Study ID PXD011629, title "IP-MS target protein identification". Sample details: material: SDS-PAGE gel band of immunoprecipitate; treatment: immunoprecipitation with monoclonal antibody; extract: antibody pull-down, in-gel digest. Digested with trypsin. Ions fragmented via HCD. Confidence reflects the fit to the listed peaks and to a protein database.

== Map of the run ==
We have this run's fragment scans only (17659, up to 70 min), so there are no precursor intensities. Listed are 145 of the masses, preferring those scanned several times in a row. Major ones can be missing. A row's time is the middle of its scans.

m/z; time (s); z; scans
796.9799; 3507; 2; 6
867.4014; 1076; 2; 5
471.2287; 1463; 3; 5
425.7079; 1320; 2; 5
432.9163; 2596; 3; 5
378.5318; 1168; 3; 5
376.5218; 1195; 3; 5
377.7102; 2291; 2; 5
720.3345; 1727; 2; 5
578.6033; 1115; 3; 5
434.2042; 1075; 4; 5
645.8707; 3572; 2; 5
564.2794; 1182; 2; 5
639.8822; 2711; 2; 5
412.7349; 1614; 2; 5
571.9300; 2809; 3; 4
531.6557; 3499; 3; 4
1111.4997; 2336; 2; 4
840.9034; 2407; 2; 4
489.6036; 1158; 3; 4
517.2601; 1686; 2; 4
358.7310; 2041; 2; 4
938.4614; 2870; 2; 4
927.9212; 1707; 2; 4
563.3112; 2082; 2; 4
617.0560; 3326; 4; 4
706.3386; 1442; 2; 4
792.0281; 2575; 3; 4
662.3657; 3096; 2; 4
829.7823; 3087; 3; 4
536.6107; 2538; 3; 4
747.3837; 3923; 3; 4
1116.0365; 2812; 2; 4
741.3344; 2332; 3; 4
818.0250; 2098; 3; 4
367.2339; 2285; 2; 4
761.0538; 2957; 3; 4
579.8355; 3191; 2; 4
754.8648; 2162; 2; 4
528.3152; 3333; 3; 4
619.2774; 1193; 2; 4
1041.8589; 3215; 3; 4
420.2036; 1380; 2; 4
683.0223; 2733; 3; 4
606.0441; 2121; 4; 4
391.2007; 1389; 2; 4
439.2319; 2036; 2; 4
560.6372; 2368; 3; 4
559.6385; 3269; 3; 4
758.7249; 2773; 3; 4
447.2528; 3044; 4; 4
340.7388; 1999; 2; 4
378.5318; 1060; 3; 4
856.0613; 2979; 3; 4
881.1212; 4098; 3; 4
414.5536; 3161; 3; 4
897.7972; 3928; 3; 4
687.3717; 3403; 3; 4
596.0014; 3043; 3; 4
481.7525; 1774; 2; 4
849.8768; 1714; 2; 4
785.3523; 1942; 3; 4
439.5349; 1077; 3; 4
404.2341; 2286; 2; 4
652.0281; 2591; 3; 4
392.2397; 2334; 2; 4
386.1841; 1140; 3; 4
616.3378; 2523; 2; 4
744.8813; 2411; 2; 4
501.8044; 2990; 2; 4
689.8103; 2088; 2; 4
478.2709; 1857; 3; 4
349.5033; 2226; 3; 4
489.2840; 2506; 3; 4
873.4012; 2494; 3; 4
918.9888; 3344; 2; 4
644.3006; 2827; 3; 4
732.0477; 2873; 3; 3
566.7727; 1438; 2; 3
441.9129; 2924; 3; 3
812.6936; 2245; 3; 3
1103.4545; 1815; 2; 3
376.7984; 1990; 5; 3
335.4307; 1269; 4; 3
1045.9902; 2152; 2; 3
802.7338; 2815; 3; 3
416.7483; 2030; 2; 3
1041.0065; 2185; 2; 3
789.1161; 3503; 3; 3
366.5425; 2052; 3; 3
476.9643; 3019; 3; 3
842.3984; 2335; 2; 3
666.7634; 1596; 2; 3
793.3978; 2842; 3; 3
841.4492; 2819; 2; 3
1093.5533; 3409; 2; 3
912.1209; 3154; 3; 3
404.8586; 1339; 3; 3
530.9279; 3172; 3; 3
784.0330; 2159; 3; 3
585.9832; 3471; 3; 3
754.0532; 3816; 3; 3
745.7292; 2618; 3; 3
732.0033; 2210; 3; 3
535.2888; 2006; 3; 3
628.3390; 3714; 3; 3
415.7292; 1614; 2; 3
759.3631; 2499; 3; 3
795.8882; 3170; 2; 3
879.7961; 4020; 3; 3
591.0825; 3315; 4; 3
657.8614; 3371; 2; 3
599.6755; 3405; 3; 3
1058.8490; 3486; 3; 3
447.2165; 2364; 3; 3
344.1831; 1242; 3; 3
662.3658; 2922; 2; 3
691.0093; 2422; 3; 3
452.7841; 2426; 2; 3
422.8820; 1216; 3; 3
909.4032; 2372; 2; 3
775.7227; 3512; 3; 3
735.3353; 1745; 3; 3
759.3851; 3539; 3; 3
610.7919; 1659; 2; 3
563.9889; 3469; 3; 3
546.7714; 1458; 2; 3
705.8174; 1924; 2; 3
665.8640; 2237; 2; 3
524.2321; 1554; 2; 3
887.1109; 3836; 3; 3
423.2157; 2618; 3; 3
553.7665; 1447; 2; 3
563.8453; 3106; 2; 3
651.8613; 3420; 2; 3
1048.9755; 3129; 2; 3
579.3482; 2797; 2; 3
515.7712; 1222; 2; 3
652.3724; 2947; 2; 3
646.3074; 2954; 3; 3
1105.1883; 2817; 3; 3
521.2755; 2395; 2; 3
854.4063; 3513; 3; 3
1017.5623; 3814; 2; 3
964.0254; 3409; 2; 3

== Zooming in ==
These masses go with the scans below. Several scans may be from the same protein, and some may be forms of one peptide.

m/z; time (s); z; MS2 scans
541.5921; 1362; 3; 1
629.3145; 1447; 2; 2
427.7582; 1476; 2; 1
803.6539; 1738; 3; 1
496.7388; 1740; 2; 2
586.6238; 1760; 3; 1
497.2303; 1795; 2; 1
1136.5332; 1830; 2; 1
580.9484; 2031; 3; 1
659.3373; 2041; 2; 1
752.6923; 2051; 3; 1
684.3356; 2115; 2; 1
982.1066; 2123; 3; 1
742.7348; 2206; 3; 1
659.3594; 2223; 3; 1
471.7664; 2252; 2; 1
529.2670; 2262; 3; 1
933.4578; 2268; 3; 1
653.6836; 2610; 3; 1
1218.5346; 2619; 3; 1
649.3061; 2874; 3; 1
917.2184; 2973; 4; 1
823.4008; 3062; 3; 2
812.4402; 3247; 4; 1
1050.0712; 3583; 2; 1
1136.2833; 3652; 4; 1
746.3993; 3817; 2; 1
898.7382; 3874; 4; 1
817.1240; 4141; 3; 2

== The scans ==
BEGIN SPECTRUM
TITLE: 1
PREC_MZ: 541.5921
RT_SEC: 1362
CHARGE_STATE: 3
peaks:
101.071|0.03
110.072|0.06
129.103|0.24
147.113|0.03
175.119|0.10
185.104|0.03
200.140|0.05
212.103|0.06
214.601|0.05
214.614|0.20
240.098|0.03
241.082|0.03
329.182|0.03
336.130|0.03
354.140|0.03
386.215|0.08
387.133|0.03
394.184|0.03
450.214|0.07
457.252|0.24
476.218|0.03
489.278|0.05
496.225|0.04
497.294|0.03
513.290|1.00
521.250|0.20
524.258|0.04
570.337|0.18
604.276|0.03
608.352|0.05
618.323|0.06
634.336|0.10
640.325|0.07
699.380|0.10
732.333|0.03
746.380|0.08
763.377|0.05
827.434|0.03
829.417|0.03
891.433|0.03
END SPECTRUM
Assigned peaks: 457.252 y4-CH4SO; 521.250 y4; 570.337 y5-CH4SO; 699.380 y6-CH4SO; 634.336 y5; 175.119 y1; 386.215 y3-CH4SO; 450.214 y3; 200.140 b2; 763.377 y6; 604.276 b5; 329.182 b3; 827.434 y7-CH4SO; 732.333 b6; 891.433 y7; 476.218 b4; 101.071 Q immonium
Ranking:
1. AKEM[Oxidation]QQQELAQM[Oxidation]R: 99%

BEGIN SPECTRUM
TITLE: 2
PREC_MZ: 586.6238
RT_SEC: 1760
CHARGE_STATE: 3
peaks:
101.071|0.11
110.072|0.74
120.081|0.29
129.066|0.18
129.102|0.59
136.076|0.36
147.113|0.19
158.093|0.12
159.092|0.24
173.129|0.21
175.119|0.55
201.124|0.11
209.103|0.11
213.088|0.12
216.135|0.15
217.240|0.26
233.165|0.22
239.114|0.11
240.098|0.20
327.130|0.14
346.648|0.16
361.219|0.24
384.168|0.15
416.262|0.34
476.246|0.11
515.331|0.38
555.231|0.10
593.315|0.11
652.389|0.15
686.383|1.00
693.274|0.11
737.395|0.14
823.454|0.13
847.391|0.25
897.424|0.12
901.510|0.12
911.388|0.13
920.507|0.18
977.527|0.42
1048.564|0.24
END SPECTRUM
Assigned peaks: 110.072 H immonium; 175.119 y1; 977.527 y9; 515.331 y4; 416.262 y3; 159.092 W immonium; 1048.564 y10; 920.507 y8; 129.066 int AG; 346.648 b7-H2O²⁺; 652.389 y5; 823.454 y7; 158.093 a2; 101.071 a1; 593.315 y11²⁺; 209.103 int HA; 693.274 b7-NH3; 555.231 b6-H2O
Ranking:
1. QGGWGSHAGPGNHVQLR: 99%

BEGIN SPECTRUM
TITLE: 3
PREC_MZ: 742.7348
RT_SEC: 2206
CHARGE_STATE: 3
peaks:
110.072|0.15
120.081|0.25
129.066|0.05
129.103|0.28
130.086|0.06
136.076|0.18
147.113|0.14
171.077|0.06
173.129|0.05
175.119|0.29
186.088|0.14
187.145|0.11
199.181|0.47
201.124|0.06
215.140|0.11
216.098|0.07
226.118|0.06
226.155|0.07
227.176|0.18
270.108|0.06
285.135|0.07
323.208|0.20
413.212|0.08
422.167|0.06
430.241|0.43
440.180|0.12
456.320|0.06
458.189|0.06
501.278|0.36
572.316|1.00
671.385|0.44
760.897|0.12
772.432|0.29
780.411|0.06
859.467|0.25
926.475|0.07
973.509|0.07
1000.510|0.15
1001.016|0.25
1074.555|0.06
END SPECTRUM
Assigned peaks: 572.316 y6; 199.181 a2; 671.385 y7; 430.241 y4; 501.278 y5; 175.119 y1; 772.432 y8; 859.467 y9; 120.081 F immonium; 1001.016 y20²⁺ isotope; 323.208 int PPK; 227.176 b2; 1000.510 y20²⁺; 186.088 int QG; 413.212 y4-NH3; 226.155 int PK; 973.509 y10; 216.098 int SQ; 1074.555 y11; 201.124 int TV; 173.129 int TV-CO
Ranking:
1. LLPPKPSSQGFTNSTVAAPSAR: 90%

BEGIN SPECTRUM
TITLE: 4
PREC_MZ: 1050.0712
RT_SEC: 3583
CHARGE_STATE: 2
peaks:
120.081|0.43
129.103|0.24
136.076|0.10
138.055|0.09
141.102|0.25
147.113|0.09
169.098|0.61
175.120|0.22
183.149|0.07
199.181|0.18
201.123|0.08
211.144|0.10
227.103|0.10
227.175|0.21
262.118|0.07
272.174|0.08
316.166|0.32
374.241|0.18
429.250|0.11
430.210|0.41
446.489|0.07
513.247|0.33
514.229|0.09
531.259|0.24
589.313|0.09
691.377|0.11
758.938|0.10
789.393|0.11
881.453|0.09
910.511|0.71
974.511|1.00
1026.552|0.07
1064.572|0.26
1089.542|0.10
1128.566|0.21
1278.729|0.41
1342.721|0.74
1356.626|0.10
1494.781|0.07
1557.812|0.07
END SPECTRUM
Assigned peaks: 974.511 y8; 1342.721 y12; 910.511 y8-CH4SO; 120.081 F immonium; 430.210 int PAFN; 1278.729 y12-CH4SO; 316.166 int PAF; 129.103 y1-H2O; 531.259 int PAFNT; 227.175 b2; 199.181 a2; 374.241 y3; 429.250 int LPAF; 691.377 y6; 147.113 y1; 1557.812 y14
Ranking:
1. LLPAFNTPTGIPWAM[Oxidation]VNLK: 90%

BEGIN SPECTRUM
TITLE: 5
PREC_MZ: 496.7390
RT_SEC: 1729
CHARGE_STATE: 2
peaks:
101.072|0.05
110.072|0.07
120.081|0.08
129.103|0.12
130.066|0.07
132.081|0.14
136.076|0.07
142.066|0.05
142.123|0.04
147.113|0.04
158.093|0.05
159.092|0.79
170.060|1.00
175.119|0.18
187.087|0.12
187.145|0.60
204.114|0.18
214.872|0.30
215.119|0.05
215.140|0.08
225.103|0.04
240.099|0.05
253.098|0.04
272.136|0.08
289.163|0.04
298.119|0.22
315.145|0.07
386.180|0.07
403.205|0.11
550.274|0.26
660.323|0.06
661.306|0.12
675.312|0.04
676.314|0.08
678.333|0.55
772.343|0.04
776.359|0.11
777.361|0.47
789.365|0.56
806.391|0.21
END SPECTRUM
Assigned peaks: 159.092 W immonium; 789.365 y6-NH3; 678.333 y5; 550.274 y4; 298.119 b2-NH3; 806.391 y6; 175.119 y1; 661.306 y5-NH3; 403.205 y3; 272.136 y2-NH3; 120.081 F immonium; 386.180 y3-NH3; 315.145 b2; 101.072 Q immonium; 158.093 y1-NH3; 289.163 y2
Ranking:
1. WQQFNNR: 99%

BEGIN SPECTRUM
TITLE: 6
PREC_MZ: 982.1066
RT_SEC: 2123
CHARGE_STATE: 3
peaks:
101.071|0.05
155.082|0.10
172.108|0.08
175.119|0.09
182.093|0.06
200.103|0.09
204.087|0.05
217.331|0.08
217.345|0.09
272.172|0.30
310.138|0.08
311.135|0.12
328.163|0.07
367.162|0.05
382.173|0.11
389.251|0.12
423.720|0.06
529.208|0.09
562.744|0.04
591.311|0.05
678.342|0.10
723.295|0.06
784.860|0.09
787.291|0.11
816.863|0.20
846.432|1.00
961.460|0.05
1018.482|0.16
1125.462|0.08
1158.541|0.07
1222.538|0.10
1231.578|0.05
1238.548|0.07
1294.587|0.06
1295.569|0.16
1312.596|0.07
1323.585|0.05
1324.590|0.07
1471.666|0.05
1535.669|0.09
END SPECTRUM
Assigned peaks: 846.432 y8; 816.863 y16²⁺; 1018.482 y10; 1295.569 b13-NH3; 389.251 y3; 311.135 b3-NH3; 382.173 b4-NH3; 155.082 int GP; 678.342 y6; 1222.538 y12; 200.103 b2; 175.119 y1; 1535.669 y15; 784.860 y16-CH4SO²⁺; 529.208 b5-NH3; 1125.462 b11-NH3; 172.108 a2; 310.138 int PPD; 1158.541 y12-CH4SO; 328.163 b3; 1312.596 b13; 1238.548 b12-NH3; 1324.590 y13 isotope; 1294.587 b13-H2O; 182.093 b2-H2O; 423.720 y8²⁺; 591.311 y5; 961.460 y9; 1471.666 y15-CH4SO; 1323.585 y13; 367.162 int GPPD; 101.071 a1; 562.744 b11-H2O²⁺
Ranking:
1. QAQAM[Oxidation]LSSHGDLGPPDTGM[Oxidation]GDPASSDLTR: 90%

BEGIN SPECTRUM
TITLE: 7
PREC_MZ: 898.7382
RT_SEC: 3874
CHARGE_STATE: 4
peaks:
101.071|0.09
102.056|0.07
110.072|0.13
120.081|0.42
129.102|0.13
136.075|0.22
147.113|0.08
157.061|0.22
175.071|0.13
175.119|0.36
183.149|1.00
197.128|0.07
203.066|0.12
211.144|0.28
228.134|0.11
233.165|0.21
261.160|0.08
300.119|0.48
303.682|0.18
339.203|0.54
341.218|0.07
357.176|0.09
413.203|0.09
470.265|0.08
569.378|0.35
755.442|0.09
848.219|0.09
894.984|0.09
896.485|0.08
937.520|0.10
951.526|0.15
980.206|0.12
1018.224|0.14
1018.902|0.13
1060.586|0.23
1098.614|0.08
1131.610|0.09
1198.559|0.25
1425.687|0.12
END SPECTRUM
Assigned peaks: 339.203 int PIQ; 300.119 b3; 120.081 F immonium; 175.119 y1; 569.378 y5; 110.072 H immonium; 175.071 a2; 203.066 b2; 413.203 b4; 755.442 y7; 101.071 Q immonium; 102.056 E immonium; 341.218 int LQV
Ranking:
1. SDPIQLEIHRGWLLLQVSSRVFMEGEPLALR with an M+2 precursor: 55%

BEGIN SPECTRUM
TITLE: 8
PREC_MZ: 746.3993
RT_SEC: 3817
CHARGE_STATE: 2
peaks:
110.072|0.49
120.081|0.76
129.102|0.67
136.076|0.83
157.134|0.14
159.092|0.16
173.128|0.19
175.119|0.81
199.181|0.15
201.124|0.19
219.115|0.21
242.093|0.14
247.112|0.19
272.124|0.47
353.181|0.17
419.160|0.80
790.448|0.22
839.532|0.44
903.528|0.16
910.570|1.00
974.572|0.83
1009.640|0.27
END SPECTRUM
Assigned peaks: 910.570 y8-CH4SO; 974.572 y8; 175.119 y1; 419.160 b4; 272.124 b3; 839.532 y7-CH4SO; 1009.640 y9-CH4SO; 790.448 y6; 903.528 y7
Ranking:
1. GDVM[Oxidation]VALEM[Oxidation]LLLR: 99%

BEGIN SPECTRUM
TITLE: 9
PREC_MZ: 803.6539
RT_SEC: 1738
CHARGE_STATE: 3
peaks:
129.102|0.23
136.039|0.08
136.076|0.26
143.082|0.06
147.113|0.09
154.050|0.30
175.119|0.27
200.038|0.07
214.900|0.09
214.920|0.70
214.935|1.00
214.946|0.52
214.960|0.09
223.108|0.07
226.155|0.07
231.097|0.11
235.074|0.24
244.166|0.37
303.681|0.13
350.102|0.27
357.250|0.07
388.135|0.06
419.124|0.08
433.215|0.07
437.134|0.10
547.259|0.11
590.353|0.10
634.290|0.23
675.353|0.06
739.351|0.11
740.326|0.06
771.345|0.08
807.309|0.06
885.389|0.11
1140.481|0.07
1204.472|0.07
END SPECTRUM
Assigned peaks: 350.102 b3; 175.119 y1; 136.076 Y immonium; 235.074 b2; 634.290 y8; 547.259 y7; 885.389 y10; 437.134 b4; 771.345 y9; 419.124 b4-H2O; 1140.481 y13-CH4SO; 1204.472 y13; 433.215 y5
Ranking:
1. SM[Oxidation]DSYLNQSYGM[Oxidation]DNHSGGGGGSR: 90%

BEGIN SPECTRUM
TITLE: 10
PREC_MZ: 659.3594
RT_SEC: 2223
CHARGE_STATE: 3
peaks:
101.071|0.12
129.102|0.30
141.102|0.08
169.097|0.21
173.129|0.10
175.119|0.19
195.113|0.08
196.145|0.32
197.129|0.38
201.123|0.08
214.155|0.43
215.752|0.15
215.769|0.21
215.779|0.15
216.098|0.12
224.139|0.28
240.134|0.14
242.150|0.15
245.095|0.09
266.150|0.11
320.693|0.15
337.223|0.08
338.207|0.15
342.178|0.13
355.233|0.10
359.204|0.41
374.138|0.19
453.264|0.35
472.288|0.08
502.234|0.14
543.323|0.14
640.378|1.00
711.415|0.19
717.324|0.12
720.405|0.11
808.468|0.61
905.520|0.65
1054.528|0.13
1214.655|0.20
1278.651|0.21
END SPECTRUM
Assigned peaks: 640.378 y6; 905.520 y9; 808.468 y8; 214.155 a2; 359.204 y3; 453.264 y9²⁺; 224.139 b2-H2O; 1278.651 y12; 169.097 int PA; 1214.655 y12-CH4SO; 175.119 y1; 374.138 int PM[Oxidation]E; 711.415 y7; 242.150 b2; 338.207 b3-NH3; 320.693 y6²⁺; 543.323 y5; 502.234 int KPM[Oxidation]E; 240.134 int APA; 1054.528 b9-NH3; 342.178 y3-NH3; 216.098 int SQ; 101.071 a1; 266.150 int PPA; 173.129 int LS-CO; 355.233 b3; 245.095 int PM[Oxidation]; 472.288 y4; 337.223 b3-H2O; 141.102 int PA-CO; 201.123 int LS; 195.113 int PP
Ranking:
1. QLLSQKPM[Oxidation]EPPAPAIPSR: 99%

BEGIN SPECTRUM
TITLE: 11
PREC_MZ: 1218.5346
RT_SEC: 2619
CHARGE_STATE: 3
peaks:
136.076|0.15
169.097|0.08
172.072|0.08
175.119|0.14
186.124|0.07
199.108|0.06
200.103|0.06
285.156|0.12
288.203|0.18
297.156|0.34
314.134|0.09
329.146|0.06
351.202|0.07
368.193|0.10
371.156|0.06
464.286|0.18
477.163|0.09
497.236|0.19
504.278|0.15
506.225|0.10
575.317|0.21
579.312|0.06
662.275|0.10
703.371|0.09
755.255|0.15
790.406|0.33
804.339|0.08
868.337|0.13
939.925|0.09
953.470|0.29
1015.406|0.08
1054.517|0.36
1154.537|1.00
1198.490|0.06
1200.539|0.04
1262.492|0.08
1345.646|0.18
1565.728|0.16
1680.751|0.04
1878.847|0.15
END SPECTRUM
Assigned peaks: 1054.517 y9; 297.156 int PAQ; 790.406 y7; 953.470 y8; 575.317 y5; 497.236 int PAQAE; 288.203 y2; 1345.646 y11; 1565.728 y13; 504.278 y4; 1878.847 y16; 136.076 Y immonium; 175.119 y1; 285.156 b3; 662.275 int PTDGYQ; 368.193 int APAQ; 703.371 y6; 939.925 y16²⁺; 314.134 int PTD; 1262.492 b12-NH3; 169.097 int AP; 172.072 b2; 200.103 int AQ; 371.156 int PTDG; 199.108 int PT; 329.146 int QAE; 1680.751 y14
Ranking:
1. GNLANSNM[Oxidation]M[Oxidation]WGAPAQAEPTDGYQYTYSQASEIR: 90%

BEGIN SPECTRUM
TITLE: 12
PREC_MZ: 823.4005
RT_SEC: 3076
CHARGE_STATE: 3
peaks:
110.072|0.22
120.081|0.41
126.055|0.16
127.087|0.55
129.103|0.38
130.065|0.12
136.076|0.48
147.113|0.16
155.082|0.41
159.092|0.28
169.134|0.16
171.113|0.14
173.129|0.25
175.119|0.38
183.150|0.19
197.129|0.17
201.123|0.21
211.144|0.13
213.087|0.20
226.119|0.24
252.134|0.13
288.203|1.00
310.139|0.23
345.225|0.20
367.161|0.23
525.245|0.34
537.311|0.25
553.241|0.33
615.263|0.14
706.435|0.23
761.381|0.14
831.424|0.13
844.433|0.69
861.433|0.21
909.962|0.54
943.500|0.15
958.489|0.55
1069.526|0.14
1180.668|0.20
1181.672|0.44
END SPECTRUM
Assigned peaks: 288.203 y2; 127.087 a2; 958.489 y17²⁺; 909.962 y16²⁺; 155.082 b2; 175.119 y1; 525.245 a5; 553.241 b5; 159.092 W immonium; 310.139 int PPD; 367.161 b4; 110.072 H immonium; 861.433 y15²⁺; 213.087 int PD; 171.113 int GI; 1069.526 y9; 831.424 y7; 252.134 b3
Ranking:
1. GPPDWPPPWGIQAHTAEEVDLR: 90%

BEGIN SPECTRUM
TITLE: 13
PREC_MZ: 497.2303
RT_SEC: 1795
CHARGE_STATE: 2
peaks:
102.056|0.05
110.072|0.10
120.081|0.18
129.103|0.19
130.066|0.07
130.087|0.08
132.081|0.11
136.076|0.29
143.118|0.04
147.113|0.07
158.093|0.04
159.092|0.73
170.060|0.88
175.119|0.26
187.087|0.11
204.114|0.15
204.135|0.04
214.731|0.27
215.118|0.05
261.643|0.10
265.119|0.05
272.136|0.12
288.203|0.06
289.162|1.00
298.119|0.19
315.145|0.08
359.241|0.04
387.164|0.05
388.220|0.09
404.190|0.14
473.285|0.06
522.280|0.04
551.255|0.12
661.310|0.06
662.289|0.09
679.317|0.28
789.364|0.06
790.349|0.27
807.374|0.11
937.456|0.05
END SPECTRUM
Compared with scan 5, this peptide measures about 0.98 Da heavier. The peaks in common include scan 5's b2, y1 and y2. Shifted by that mass: that scan's y3 to 404.190, y4 to 551.255, y5 to 679.317, y6 to 807.374.
Assigned peaks: 289.162 y2; 159.092 W immonium; 679.317 y5; 790.349 y6-NH3; 175.119 y1; 298.119 b2-NH3; 120.081 F immonium; 404.190 y3; 272.136 y2-NH3; 551.255 y4; 807.374 y6; 662.289 y5-NH3; 315.145 b2; 387.164 y3-NH3; 158.093 y1-NH3
Ranking:
1. WQQFN[Deamidated]NR: 99%

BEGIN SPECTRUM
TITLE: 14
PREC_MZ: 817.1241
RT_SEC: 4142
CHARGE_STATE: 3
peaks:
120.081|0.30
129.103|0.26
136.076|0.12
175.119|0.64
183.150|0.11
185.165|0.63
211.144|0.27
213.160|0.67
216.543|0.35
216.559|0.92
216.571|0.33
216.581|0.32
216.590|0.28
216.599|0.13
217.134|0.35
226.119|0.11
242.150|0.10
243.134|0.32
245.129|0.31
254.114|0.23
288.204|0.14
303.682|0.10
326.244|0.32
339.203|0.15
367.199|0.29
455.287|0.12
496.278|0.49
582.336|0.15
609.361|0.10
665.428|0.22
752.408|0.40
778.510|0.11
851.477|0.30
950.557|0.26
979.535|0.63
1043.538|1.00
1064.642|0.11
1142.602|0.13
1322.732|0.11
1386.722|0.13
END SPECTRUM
Assigned peaks: 1043.538 y9; 213.160 b2; 175.119 y1; 185.165 a2; 979.535 y9-CH4SO; 496.278 int PLIGD; 752.408 y6-CH4SO; 217.134 int PF-CO; 326.244 b3; 243.134 int LE; 245.129 int PF; 120.081 F immonium; 851.477 y7-CH4SO; 211.144 int PL; 950.557 b9; 665.428 b6; 582.336 y4; 288.204 y2; 1386.722 y12; 1142.602 y10; 455.287 b4; 1322.732 y12-CH4SO; 778.510 b7; 183.150 int PL-CO; 609.361 int PLIGDL
Ranking:
1. VILEPLIGDLPFVGAVSM[Oxidation]FFIR: 99%

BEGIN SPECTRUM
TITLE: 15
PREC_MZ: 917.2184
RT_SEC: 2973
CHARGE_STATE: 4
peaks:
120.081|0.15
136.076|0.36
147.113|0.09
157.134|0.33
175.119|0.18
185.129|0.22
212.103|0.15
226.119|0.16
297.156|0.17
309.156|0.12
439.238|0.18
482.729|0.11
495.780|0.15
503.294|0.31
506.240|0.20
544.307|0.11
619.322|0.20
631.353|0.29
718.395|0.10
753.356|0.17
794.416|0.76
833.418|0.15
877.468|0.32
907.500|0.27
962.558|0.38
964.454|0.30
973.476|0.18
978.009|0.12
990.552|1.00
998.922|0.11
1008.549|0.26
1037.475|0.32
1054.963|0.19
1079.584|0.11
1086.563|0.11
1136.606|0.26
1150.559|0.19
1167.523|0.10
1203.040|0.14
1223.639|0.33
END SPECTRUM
Assigned peaks: 990.552 b8; 794.416 y6; 962.558 a8; 136.076 Y immonium; 1223.639 y11; 877.468 b7; 503.294 y4; 631.353 y5; 907.500 y7; 1136.606 y10; 1008.549 y8; 175.119 y1; 439.238 b7²⁺; 212.103 int NP; 120.081 F immonium; 495.780 b8²⁺; 309.156 int PNP; 544.307 b9²⁺; 1079.584 y9
Ranking:
1. HRPEPLFIPPPPSYNPNPAASYSGATLYQSQLR: 90%

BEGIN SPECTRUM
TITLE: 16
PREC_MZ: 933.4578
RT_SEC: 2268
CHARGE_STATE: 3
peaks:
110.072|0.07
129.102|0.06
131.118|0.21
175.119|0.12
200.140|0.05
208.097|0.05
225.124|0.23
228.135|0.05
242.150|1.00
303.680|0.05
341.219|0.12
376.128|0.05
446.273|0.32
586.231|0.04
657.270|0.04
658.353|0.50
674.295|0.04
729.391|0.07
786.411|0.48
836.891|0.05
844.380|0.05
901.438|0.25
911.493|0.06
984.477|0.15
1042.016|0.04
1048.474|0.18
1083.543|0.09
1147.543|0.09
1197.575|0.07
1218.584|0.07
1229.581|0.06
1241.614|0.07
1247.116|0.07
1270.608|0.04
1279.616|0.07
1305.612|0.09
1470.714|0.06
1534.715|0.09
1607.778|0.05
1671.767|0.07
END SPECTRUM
Assigned peaks: 242.150 b2; 658.353 y6; 786.411 y8; 446.273 y4; 901.438 y9; 225.124 b2-NH3; 1048.474 y10; 984.477 y10-CH4SO; 341.219 b3; 175.119 y1; 1147.543 y11; 1305.612 y13; 1083.543 y11-CH4SO; 1534.715 y15; 1197.575 y23-CH4SO²⁺; 729.391 y7; 110.072 H immonium; 1241.614 y13-CH4SO; 1671.767 y16; 1218.584 y12; 1470.714 y15-CH4SO; 1229.581 y23²⁺; 200.140 int QV-CO; 376.128 int NNM[Oxidation]; 228.135 int QV; 1607.778 y16-CH4SO; 1042.016 y20²⁺; 1270.608 y24-NH3²⁺
Ranking:
1. IQVNNM[Oxidation]AQVLHTQSAVM[Oxidation]DGAPDSALR: 99%

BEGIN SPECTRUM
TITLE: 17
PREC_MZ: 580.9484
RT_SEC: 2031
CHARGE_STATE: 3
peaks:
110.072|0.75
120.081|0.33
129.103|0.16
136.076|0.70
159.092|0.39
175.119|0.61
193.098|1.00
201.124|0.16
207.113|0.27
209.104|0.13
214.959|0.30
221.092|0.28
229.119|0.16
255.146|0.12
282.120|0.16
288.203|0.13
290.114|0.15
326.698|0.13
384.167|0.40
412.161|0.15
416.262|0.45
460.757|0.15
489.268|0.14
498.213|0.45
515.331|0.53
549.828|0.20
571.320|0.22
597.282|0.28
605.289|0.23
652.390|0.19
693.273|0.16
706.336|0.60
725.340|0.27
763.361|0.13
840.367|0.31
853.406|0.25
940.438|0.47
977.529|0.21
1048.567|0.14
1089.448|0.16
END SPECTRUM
Against scan 2, this peptide measures about 17.03 Da lighter. Shared peaks include that scan's y1, y3, y4, y5, y9 and y10.
Assigned peaks: 110.072 H immonium; 175.119 y1; 515.331 y4; 416.262 y3; 384.167 a4; 159.092 W immonium; 977.529 y9; 652.390 y5; 1089.448 b12; 693.273 b7; 282.120 int GSH; 460.757 y8²⁺; 412.161 b4; 1048.567 y10; 489.268 y9²⁺; 288.203 y2; 326.698 y5²⁺
Ranking:
1. [Gln->pyro-Glu]-QGGWGSHAGPGNHVQLR: 99%

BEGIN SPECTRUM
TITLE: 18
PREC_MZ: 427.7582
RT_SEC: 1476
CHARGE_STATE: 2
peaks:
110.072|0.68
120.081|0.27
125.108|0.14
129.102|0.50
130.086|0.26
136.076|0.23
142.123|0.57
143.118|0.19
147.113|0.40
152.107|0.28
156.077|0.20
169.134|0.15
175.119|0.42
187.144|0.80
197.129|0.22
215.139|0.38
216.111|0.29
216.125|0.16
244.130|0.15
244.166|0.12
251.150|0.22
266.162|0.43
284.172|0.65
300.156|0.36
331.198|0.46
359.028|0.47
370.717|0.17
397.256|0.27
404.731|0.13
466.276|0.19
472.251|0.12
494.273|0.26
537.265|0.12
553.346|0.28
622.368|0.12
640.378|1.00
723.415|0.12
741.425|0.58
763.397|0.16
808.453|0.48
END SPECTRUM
Assigned peaks: 640.378 y6; 187.144 a2; 110.072 H immonium; 284.172 y2; 741.425 y7; 129.102 y1-H2O; 266.162 y2-H2O; 147.113 y1; 215.139 b2; 553.346 y5; 397.256 y3; 130.086 y1-NH3; 251.150 int LH; 197.129 b2-H2O; 244.130 int SGV; 723.415 y7-H2O; 622.368 y6-H2O
Ranking:
1. LTSGVLHK: 99%

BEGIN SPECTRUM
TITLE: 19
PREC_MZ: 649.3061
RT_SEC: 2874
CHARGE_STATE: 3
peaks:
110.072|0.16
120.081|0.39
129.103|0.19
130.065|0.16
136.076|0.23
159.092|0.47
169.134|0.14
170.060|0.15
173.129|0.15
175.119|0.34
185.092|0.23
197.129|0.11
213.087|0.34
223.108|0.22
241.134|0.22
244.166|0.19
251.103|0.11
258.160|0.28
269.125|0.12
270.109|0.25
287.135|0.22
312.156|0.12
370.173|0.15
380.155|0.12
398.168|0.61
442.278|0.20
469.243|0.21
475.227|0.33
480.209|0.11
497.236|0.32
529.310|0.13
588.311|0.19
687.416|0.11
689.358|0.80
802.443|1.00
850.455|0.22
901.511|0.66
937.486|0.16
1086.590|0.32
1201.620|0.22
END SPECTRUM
Assigned peaks: 159.092 W immonium; 120.081 F immonium; 175.119 y1; 258.160 a2; 850.455 y8; 469.243 y9²⁺; 442.278 y4; 937.486 y9; 110.072 H immonium; 529.310 y5
Ranking:
1. WVWM[Oxidation]NFESPSHSPGLR: 90%

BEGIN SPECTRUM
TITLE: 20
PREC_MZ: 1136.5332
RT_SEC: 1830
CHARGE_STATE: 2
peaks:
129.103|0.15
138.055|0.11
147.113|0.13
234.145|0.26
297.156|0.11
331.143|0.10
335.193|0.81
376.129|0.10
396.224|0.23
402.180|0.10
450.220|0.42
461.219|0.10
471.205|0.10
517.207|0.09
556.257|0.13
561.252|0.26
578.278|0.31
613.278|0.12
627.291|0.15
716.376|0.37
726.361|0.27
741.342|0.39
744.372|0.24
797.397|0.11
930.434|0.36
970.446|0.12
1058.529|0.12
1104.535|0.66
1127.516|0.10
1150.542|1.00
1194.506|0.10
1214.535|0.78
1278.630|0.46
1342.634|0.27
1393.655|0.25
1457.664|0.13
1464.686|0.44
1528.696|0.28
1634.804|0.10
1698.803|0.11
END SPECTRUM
Assigned peaks: 1150.542 y10-CH4SO; 335.193 y3; 1214.535 y10; 1104.535 parent-CH4SO²⁺; 1278.630 y11-CH4SO; 450.220 y4; 741.342 y6; 716.376 a8; 930.434 b10; 578.278 y5; 1528.696 y13; 726.361 b8-H2O; 1342.634 y11; 561.252 y5-NH3; 234.145 y2; 1393.655 y12-CH4SO; 744.372 b8; 396.224 b5-H2O; 129.103 a2; 147.113 y1; 556.257 b6-H2O; 1457.664 y12; 1058.529 b11; 970.446 y8; 613.278 b7-H2O; 797.397 b9-H2O; 1698.803 y15; 402.180 int C[Carbamidomethyl]GIA; 1634.804 y15-CH4SO; 376.129 int GTC[Carbamidomethyl]G; 331.143 int C[Carbamidomethyl]GI
Ranking:
1. VGVGTC[Carbamidomethyl]GIADKPM[Oxidation]TQYQDTSK: 99%

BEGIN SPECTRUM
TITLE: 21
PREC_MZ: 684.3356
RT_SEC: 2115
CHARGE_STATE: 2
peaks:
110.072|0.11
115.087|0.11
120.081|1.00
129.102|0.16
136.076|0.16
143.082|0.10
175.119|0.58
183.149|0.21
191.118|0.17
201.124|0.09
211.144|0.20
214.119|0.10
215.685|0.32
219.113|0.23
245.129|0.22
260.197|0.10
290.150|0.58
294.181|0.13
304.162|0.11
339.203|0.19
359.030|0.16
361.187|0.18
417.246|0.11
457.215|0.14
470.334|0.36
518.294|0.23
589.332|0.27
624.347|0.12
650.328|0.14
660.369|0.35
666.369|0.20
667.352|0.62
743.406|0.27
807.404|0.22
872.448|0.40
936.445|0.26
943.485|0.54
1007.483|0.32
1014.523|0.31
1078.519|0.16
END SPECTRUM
Assigned peaks: 120.081 F immonium; 290.150 b3; 175.119 y1; 943.485 y9-CH4SO; 872.448 y8-CH4SO; 660.369 y6; 1007.483 y9; 1014.523 y10-CH4SO; 743.406 y7-CH4SO; 589.332 y5; 936.445 y8; 518.294 y4; 219.113 int AF; 807.404 y7; 361.187 b4; 191.118 int AF-CO; 1078.519 y10; 304.162 y2; 115.087 a2; 417.246 y3; 143.082 b2
Ranking:
1. AAFAAEM[Oxidation]AATIER: 99%

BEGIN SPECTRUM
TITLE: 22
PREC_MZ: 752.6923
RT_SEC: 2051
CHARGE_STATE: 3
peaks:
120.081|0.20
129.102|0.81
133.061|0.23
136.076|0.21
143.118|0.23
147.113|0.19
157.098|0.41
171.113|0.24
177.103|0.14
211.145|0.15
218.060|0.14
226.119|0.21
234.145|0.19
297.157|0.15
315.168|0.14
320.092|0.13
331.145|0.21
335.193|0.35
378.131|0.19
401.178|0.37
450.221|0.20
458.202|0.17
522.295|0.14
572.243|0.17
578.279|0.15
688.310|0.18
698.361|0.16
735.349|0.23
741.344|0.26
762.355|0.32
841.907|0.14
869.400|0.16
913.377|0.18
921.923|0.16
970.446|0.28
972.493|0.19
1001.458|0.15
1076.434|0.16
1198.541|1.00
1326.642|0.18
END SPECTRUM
Against scan 20, this peptide measures about 16.00 Da lighter. Recurring here: that scan's y1, y2, y3, y4, y5, y6 and y8. Moved by the same mass: that scan's y10 to 1198.541, y11 to 1326.642.
Assigned peaks: 1198.541 y10; 129.102 a2; 157.098 b2; 335.193 y3; 970.446 y8; 741.344 y6; 171.113 int GI; 143.118 int GI-CO; 136.076 Y immonium; 331.145 int C[Carbamidomethyl]GI; 450.221 y4; 147.113 y1; 234.145 y2; 1326.642 y11; 921.923 y16²⁺; 869.400 y7; 578.279 y5; 315.168 int ADK; 841.907 y15²⁺; 218.060 int C[Carbamidomethyl]G
Ranking:
1. VGVGTC[Carbamidomethyl]GIADKPMTQYQDTSK: 99%

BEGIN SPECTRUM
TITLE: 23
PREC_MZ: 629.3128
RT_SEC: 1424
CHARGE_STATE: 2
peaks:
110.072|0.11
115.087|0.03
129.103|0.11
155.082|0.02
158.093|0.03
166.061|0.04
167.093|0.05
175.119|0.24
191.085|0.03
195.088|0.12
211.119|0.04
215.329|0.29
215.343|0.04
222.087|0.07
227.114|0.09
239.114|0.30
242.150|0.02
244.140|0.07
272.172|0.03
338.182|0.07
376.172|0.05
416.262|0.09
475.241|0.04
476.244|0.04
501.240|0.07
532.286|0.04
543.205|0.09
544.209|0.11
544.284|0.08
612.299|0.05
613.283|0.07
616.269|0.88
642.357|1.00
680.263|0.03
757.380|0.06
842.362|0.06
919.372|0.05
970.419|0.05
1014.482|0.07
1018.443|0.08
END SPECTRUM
Assigned peaks: 642.357 y5; 616.269 b5; 175.119 y1; 227.114 b2-NH3; 416.262 y3; 1014.482 y8; 501.240 b4; 244.140 b2; 842.362 b7; 757.380 y6; 970.419 b8; 158.093 y1-NH3; 242.150 int QL
Ranking:
1. SRQEDPEQLR: 99%

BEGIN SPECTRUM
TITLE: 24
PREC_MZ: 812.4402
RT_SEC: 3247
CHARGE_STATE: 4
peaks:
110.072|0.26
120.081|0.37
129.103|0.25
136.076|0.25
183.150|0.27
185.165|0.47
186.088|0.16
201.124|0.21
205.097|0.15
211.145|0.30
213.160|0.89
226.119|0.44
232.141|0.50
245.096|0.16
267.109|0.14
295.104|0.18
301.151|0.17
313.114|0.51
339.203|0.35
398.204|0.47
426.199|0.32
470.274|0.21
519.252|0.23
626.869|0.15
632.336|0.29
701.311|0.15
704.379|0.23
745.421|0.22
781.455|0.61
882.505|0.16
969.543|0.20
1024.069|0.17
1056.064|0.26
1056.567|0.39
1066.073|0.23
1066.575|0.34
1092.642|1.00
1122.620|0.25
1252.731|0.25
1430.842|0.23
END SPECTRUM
Assigned peaks: 1092.642 y10; 781.455 y7; 313.114 b4-NH3; 226.119 int PGA; 120.081 F immonium; 339.203 int PQL; 1066.575 y21²⁺ isotope; 426.199 b5-NH3; 110.072 H immonium; 1122.620 y22²⁺; 1430.842 y13; 1066.073 y21²⁺; 470.274 y4; 301.151 int SNV; 186.088 b2; 882.505 y8
Ranking:
1. QGSGLFSNVLISGHGPGAHPQLPLTPLTPTPR: 90%

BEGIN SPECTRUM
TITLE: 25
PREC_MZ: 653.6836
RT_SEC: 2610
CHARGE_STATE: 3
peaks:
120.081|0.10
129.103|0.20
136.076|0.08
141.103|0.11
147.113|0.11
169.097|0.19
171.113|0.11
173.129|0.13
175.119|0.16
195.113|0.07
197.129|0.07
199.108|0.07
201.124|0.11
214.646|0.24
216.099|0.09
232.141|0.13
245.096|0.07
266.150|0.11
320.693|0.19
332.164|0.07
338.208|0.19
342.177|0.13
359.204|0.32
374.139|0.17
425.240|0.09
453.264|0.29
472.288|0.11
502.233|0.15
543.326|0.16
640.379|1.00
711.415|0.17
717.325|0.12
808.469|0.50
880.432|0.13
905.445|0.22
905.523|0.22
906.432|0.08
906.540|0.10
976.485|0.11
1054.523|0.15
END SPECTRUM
Relative to scan 10, the neutral mass is about 17.03 Da lighter. Shared peaks include scan 10's y4, y5, y6, y6²⁺, y7, y8, y9 and y9²⁺. Moved by the same mass: that scan's b3 to 338.208.
Assigned peaks: 640.379 y6; 808.469 y8; 359.204 y3; 453.264 y9²⁺; 905.523 y9; 169.097 int PA; 320.693 y6²⁺; 338.208 b3; 374.139 int PM[Oxidation]E; 711.415 y7; 175.119 y1; 543.326 y5; 502.233 int KPM[Oxidation]E; 1054.523 b9; 342.177 y3-NH3; 173.129 int LS-CO; 472.288 y4; 201.124 int LS; 266.150 int PPA; 141.103 int PA-CO; 425.240 b4; 216.099 int SQ; 195.113 int PP; 245.096 int PM[Oxidation]; 197.129 a2
Ranking:
1. [Gln->pyro-Glu]-QLLSQKPM[Oxidation]EPPAPAIPSR: 99%

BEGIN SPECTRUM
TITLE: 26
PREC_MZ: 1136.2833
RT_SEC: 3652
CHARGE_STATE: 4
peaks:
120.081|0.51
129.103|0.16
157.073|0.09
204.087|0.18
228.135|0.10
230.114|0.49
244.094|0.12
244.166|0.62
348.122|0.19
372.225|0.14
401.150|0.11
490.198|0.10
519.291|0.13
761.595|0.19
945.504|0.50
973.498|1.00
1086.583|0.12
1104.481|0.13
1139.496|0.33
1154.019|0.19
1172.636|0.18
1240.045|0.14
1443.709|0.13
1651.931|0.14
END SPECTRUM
Assigned peaks: 244.166 y2; 129.103 y1-H2O; 1240.045 y22²⁺; 228.135 y4²⁺
Ranking:
1. LLKMKDWAAM[Oxidation]LGEDITDDDNLELEMNSESENGAYLDNPPK with an M+1 precursor: 20%
2. LLKM[Oxidation]KDWAAMLGEDITDDDNLELEMNSESENGAYLDNPPK with an M+1 precursor: 15%
3. LLKMKDWAAMLGEDITDDDNLELEM[Oxidation]NSESENGAYLDNPPK with an M+1 precursor: 10%

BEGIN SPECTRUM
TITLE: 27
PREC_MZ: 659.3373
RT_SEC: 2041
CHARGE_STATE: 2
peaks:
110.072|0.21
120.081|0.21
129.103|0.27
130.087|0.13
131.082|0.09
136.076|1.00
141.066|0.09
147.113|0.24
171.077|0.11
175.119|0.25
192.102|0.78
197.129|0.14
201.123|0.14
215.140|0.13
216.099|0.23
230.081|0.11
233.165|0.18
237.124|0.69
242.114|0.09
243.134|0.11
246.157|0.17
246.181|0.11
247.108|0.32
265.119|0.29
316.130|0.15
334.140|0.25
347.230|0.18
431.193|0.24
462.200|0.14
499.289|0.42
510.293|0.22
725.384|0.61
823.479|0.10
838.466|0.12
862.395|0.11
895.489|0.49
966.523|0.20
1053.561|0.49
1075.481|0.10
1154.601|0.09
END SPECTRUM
Assigned peaks: 136.076 Y immonium; 237.124 a2; 725.384 y6; 895.489 y8; 1053.561 y10; 247.108 b2-H2O; 265.119 b2; 129.103 y1-H2O; 334.140 b3-H2O; 147.113 y1; 216.099 int SQ; 510.293 y4; 966.523 y9; 347.230 y3; 201.123 int IS; 462.200 b5-H2O; 130.087 y1-NH3; 838.466 y7; 246.181 y2; 1154.601 y11
Ranking:
1. YTSAGISQYTVK: 99%

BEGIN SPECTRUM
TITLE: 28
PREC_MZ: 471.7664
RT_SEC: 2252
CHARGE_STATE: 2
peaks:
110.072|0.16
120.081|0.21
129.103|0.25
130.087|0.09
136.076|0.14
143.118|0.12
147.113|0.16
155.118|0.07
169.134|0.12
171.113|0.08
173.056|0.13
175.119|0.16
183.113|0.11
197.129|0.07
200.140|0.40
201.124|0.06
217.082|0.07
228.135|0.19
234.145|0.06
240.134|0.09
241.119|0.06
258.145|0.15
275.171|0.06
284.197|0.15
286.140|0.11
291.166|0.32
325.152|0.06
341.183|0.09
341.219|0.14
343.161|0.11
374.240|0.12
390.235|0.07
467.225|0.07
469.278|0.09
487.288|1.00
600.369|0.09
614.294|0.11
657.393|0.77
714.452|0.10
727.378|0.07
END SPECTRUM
Assigned peaks: 487.288 y5; 657.393 y7; 291.166 y3; 129.103 y1-H2O; 228.135 int GLG; 147.113 y1; 258.145 a3; 284.197 int LGL; 341.219 int GLGL; 173.056 b2; 143.118 int GL-CO; 169.134 int PV-CO; 286.140 b3; 343.161 b4; 469.278 y5-H2O; 130.087 y1-NH3; 600.369 y6; 341.183 int PVGS; 171.113 int GL; 390.235 y4; 197.129 int PV; 234.145 y2; 325.152 b4-H2O
Ranking:
1. DGLGLPVGSK: 99%

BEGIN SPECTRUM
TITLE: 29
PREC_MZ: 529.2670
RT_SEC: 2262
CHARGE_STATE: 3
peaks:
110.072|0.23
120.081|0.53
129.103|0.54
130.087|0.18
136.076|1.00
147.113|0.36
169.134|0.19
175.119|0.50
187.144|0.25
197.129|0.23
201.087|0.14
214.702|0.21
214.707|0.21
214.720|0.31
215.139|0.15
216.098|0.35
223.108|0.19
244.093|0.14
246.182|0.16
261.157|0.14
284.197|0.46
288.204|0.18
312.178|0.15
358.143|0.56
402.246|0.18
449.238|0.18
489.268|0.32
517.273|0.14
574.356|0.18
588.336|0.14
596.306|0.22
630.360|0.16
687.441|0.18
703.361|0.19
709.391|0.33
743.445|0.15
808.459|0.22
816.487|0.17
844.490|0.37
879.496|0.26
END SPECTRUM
Assigned peaks: 136.076 Y immonium; 120.081 F immonium; 175.119 y1; 284.197 int AVL; 709.391 y5; 879.496 y7; 110.072 H immonium; 808.459 y6; 596.306 y4; 449.238 y3; 312.178 y2
Ranking:
1. ASYGEAQAVLFHHR: 99%

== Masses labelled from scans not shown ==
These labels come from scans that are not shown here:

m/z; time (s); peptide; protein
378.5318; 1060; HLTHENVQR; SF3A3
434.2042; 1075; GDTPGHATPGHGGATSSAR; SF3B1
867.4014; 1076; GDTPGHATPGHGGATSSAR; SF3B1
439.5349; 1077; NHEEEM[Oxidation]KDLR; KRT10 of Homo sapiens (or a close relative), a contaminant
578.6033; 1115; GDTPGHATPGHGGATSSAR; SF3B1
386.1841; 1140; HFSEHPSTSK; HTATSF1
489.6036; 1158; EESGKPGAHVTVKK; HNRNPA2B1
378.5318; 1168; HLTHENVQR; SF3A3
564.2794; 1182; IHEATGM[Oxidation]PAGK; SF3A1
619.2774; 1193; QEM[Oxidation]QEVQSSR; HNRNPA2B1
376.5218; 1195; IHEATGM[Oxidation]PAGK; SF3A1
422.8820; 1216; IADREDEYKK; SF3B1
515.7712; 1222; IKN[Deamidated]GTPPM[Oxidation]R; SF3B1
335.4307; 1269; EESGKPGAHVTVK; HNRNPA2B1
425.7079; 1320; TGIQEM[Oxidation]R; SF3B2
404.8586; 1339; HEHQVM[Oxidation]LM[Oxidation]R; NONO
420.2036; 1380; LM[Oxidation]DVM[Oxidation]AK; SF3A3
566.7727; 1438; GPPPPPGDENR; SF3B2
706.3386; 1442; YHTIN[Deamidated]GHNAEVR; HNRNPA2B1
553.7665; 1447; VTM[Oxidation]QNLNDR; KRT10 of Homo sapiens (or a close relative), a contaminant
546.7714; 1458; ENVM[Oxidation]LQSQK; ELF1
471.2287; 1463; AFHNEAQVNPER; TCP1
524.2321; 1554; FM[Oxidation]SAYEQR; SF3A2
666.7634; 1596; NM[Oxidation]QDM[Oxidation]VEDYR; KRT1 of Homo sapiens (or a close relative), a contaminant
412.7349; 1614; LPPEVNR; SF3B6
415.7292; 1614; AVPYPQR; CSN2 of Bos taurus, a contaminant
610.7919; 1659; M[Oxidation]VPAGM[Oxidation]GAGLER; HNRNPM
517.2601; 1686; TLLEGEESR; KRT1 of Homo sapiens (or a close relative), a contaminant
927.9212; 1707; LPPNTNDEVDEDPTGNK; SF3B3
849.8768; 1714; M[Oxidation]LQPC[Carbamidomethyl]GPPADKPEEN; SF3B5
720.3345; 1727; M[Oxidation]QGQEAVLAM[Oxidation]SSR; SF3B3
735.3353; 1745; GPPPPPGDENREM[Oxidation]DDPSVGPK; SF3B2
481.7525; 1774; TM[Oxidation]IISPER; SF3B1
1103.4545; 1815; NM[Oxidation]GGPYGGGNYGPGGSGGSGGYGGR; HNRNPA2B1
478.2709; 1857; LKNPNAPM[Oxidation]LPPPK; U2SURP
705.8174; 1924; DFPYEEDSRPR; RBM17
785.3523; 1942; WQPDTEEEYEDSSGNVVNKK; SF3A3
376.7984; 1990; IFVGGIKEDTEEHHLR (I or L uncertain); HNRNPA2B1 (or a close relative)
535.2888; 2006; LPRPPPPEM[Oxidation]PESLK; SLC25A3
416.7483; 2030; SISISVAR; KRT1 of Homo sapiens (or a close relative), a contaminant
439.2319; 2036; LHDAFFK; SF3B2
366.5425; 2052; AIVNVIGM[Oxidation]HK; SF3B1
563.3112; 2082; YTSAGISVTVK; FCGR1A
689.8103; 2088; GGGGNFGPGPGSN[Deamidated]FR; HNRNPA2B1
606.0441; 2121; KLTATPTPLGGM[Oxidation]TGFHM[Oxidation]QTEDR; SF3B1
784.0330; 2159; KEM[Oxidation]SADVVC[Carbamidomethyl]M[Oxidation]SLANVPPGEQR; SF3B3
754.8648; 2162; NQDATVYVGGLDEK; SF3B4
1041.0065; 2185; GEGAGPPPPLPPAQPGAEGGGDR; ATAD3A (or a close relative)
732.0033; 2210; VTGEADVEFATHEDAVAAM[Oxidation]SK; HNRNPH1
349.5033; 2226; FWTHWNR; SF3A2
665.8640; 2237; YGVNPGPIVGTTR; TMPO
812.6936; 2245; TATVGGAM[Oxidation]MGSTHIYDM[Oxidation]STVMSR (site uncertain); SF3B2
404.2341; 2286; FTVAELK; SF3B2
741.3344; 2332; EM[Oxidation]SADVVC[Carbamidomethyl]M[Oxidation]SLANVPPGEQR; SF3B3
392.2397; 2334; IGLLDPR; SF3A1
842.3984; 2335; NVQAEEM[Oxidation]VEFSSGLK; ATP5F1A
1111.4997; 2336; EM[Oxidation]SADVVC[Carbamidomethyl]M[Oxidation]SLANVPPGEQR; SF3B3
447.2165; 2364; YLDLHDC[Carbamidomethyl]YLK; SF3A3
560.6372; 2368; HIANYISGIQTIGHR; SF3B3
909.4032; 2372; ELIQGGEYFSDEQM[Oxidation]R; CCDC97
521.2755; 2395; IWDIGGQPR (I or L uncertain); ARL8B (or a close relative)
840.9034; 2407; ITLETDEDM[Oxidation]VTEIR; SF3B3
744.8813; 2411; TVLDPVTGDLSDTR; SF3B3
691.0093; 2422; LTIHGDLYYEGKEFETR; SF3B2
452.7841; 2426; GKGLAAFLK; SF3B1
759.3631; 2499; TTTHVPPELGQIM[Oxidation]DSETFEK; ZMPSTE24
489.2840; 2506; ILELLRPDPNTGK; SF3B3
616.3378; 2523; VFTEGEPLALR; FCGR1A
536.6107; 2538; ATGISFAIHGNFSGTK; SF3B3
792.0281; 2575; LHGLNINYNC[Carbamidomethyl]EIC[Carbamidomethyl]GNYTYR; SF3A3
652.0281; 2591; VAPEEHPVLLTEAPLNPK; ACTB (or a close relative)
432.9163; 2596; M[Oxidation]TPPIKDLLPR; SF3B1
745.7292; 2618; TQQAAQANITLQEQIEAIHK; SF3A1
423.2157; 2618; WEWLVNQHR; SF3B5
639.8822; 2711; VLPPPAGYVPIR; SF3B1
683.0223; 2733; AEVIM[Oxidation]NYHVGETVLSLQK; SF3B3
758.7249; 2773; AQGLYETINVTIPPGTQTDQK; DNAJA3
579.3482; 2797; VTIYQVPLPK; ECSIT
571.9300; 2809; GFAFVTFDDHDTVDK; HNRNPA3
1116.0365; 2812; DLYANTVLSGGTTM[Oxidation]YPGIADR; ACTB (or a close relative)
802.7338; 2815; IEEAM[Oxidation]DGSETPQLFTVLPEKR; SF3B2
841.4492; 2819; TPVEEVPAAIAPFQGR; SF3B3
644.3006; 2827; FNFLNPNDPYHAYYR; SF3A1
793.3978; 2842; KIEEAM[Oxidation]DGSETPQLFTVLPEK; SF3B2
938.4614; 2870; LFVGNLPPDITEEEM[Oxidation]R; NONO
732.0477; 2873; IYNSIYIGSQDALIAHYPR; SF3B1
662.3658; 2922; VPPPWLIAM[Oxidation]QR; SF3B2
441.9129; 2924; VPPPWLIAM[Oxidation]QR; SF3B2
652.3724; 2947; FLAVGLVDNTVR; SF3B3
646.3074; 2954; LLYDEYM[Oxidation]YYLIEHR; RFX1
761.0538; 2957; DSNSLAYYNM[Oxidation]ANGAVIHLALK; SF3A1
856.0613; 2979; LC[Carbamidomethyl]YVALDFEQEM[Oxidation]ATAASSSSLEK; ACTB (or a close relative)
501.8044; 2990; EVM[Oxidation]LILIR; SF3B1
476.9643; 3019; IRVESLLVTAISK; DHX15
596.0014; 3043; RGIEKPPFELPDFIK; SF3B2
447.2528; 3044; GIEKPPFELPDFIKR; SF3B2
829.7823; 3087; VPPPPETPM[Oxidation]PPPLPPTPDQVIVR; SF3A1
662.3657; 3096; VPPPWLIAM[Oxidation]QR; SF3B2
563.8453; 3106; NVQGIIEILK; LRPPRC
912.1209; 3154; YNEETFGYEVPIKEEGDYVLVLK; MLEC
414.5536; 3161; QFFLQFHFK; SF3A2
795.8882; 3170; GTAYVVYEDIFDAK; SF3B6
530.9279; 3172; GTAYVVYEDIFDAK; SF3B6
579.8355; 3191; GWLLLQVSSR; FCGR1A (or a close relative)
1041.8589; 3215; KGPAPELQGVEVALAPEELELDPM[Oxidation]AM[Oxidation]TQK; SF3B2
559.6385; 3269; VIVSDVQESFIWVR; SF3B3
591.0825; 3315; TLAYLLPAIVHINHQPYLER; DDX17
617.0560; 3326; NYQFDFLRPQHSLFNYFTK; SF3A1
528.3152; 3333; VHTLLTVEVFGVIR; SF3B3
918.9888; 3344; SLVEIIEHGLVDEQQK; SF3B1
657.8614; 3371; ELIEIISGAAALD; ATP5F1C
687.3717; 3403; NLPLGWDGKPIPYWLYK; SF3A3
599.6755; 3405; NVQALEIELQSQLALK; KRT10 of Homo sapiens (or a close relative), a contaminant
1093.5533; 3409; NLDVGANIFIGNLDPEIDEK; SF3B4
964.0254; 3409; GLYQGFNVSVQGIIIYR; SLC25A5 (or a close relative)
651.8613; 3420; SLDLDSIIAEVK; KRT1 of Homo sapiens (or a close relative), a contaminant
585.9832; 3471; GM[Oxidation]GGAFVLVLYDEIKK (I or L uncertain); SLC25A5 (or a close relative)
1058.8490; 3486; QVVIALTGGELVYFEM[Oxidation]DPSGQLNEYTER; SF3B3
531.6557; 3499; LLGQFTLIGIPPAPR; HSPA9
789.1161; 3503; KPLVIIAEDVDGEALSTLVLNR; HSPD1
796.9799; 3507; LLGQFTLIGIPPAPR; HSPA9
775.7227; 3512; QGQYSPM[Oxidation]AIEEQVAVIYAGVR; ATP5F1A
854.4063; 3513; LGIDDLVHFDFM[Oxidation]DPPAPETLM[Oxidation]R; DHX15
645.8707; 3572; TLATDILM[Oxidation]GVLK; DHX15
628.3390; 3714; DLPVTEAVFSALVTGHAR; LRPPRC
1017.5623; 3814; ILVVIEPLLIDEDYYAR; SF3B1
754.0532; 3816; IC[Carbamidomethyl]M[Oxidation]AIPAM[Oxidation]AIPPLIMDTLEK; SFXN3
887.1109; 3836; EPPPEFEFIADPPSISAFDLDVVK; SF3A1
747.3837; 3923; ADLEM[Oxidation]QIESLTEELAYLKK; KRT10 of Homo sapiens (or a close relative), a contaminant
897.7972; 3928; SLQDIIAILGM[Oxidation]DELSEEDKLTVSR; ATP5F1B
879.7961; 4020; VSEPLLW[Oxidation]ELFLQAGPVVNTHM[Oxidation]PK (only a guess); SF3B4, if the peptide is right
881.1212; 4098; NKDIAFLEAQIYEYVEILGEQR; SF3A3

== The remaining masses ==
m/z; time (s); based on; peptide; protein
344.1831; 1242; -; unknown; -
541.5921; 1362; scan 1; AKEM[Oxidation]QQQELAQM[Oxidation]R; TAF4
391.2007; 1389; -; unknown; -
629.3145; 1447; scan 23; SRQEDPEQLR; TAF4
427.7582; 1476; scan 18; LTSGVLHK; TRERF1
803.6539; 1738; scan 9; SM[Oxidation]DSYLNQSYGM[Oxidation]DNHSGGGGGSR; ZNF326
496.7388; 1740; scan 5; WQQFNNR; SMNDC1
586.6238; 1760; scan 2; QGGWGSHAGPGNHVQLR; TRERF1
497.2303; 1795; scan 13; WQQFN[Deamidated]NR; SMNDC1
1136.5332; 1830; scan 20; VGVGTC[Carbamidomethyl]GIADKPM[Oxidation]TQYQDTSK; SMNDC1
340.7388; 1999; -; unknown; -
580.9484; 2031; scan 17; [Gln->pyro-Glu]-QGGWGSHAGPGNHVQLR; TRERF1
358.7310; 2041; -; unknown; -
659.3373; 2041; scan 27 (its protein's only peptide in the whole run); YTSAGISQYTVK; FCGR1BP (rests on one peptide)
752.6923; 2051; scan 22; VGVGTC[Carbamidomethyl]GIADKPMTQYQDTSK; SMNDC1
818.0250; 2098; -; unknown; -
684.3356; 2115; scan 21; AAFAAEM[Oxidation]AATIER; TRERF1
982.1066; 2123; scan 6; QAQAM[Oxidation]LSSHGDLGPPDTGM[Oxidation]GDPASSDLTR; TRERF1
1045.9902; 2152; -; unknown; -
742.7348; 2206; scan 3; LLPPKPSSQGFTNSTVAAPSAR; TRERF1
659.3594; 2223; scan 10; QLLSQKPM[Oxidation]EPPAPAIPSR; TRERF1
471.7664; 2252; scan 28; DGLGLPVGSK; TRERF1
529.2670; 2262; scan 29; ASYGEAQAVLFHHR; FUT4
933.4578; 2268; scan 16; IQVNNM[Oxidation]AQVLHTQSAVM[Oxidation]DGAPDSALR; TRERF1
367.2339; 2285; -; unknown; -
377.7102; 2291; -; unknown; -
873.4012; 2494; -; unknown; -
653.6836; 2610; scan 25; [Gln->pyro-Glu]-QLLSQKPM[Oxidation]EPPAPAIPSR; TRERF1
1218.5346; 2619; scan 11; GNLANSNM[Oxidation]M[Oxidation]WGAPAQAEPTDGYQYTYSQASEIR; TRERF1
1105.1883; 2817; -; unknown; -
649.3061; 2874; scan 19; WVWM[Oxidation]NFESPSHSPGLR; FUT4
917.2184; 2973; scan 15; HRPEPLFIPPPPSYNPNPAASYSGATLYQSQLR; TRERF1
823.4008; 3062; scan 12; GPPDWPPPWGIQAHTAEEVDLR; FUT4
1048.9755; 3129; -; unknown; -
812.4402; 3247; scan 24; QGSGLFSNVLISGHGPGAHPQLPLTPLTPTPR; TRERF1
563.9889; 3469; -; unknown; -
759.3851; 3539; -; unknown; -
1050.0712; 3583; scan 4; LLPAFNTPTGIPWAM[Oxidation]VNLK; MAN1A2
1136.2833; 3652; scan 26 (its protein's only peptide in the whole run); LLKMKDWAAM[Oxidation]LGEDITDDDNLELEMNSESENGAYLDNPPK with an M+1 precursor (only a guess); MIA2, if the peptide is right (rests on one peptide)
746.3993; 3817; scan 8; GDVM[Oxidation]VALEM[Oxidation]LLLR; TRERF1
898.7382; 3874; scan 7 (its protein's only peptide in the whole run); SDPIQLEIHRGWLLLQVSSRVFMEGEPLALR with an M+2 precursor (uncertain); FCGR1BP, if the peptide is right (rests on one peptide)
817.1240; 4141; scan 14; VILEPLIGDLPFVGAVSM[Oxidation]FFIR; ESYT1

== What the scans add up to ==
- Scans 1 and 23: 2 peptides of Transcription initiation factor TFIID subunit 4 (TAF4, O00268, Homo sapiens). These scans cover residues 974-983 and 988-1000 of its 1085 residues.
- Scans 2, 3, 6, 8, 10, 11, 15, 16, 17, 18, 21, 24, 25 and 28: 12 peptides of Transcriptional-regulating factor 1 (TRERF1, Q96PN7, Homo sapiens). These scans cover residues 63-72, 82-131, 135-142, 157-200, 415-443, 592-613, 656-688, 719-750, 857-869 and 1122-1134 of its 1200 residues.
- Scans 5, 13, 20 and 22: 2 peptides of Survival of motor neuron-related-splicing factor 30 (SMNDC1, O75940, Homo sapiens). These scans cover residues 178-184 and 209-229 of its 238 residues.
- Scans 12, 19 and 29: 3 peptides of Alpha-(1,3)-fucosyltransferase 4 (FUT4, P22083, Homo sapiens). These scans cover residues 227-240, 245-266 and 292-307 of its 530 residues.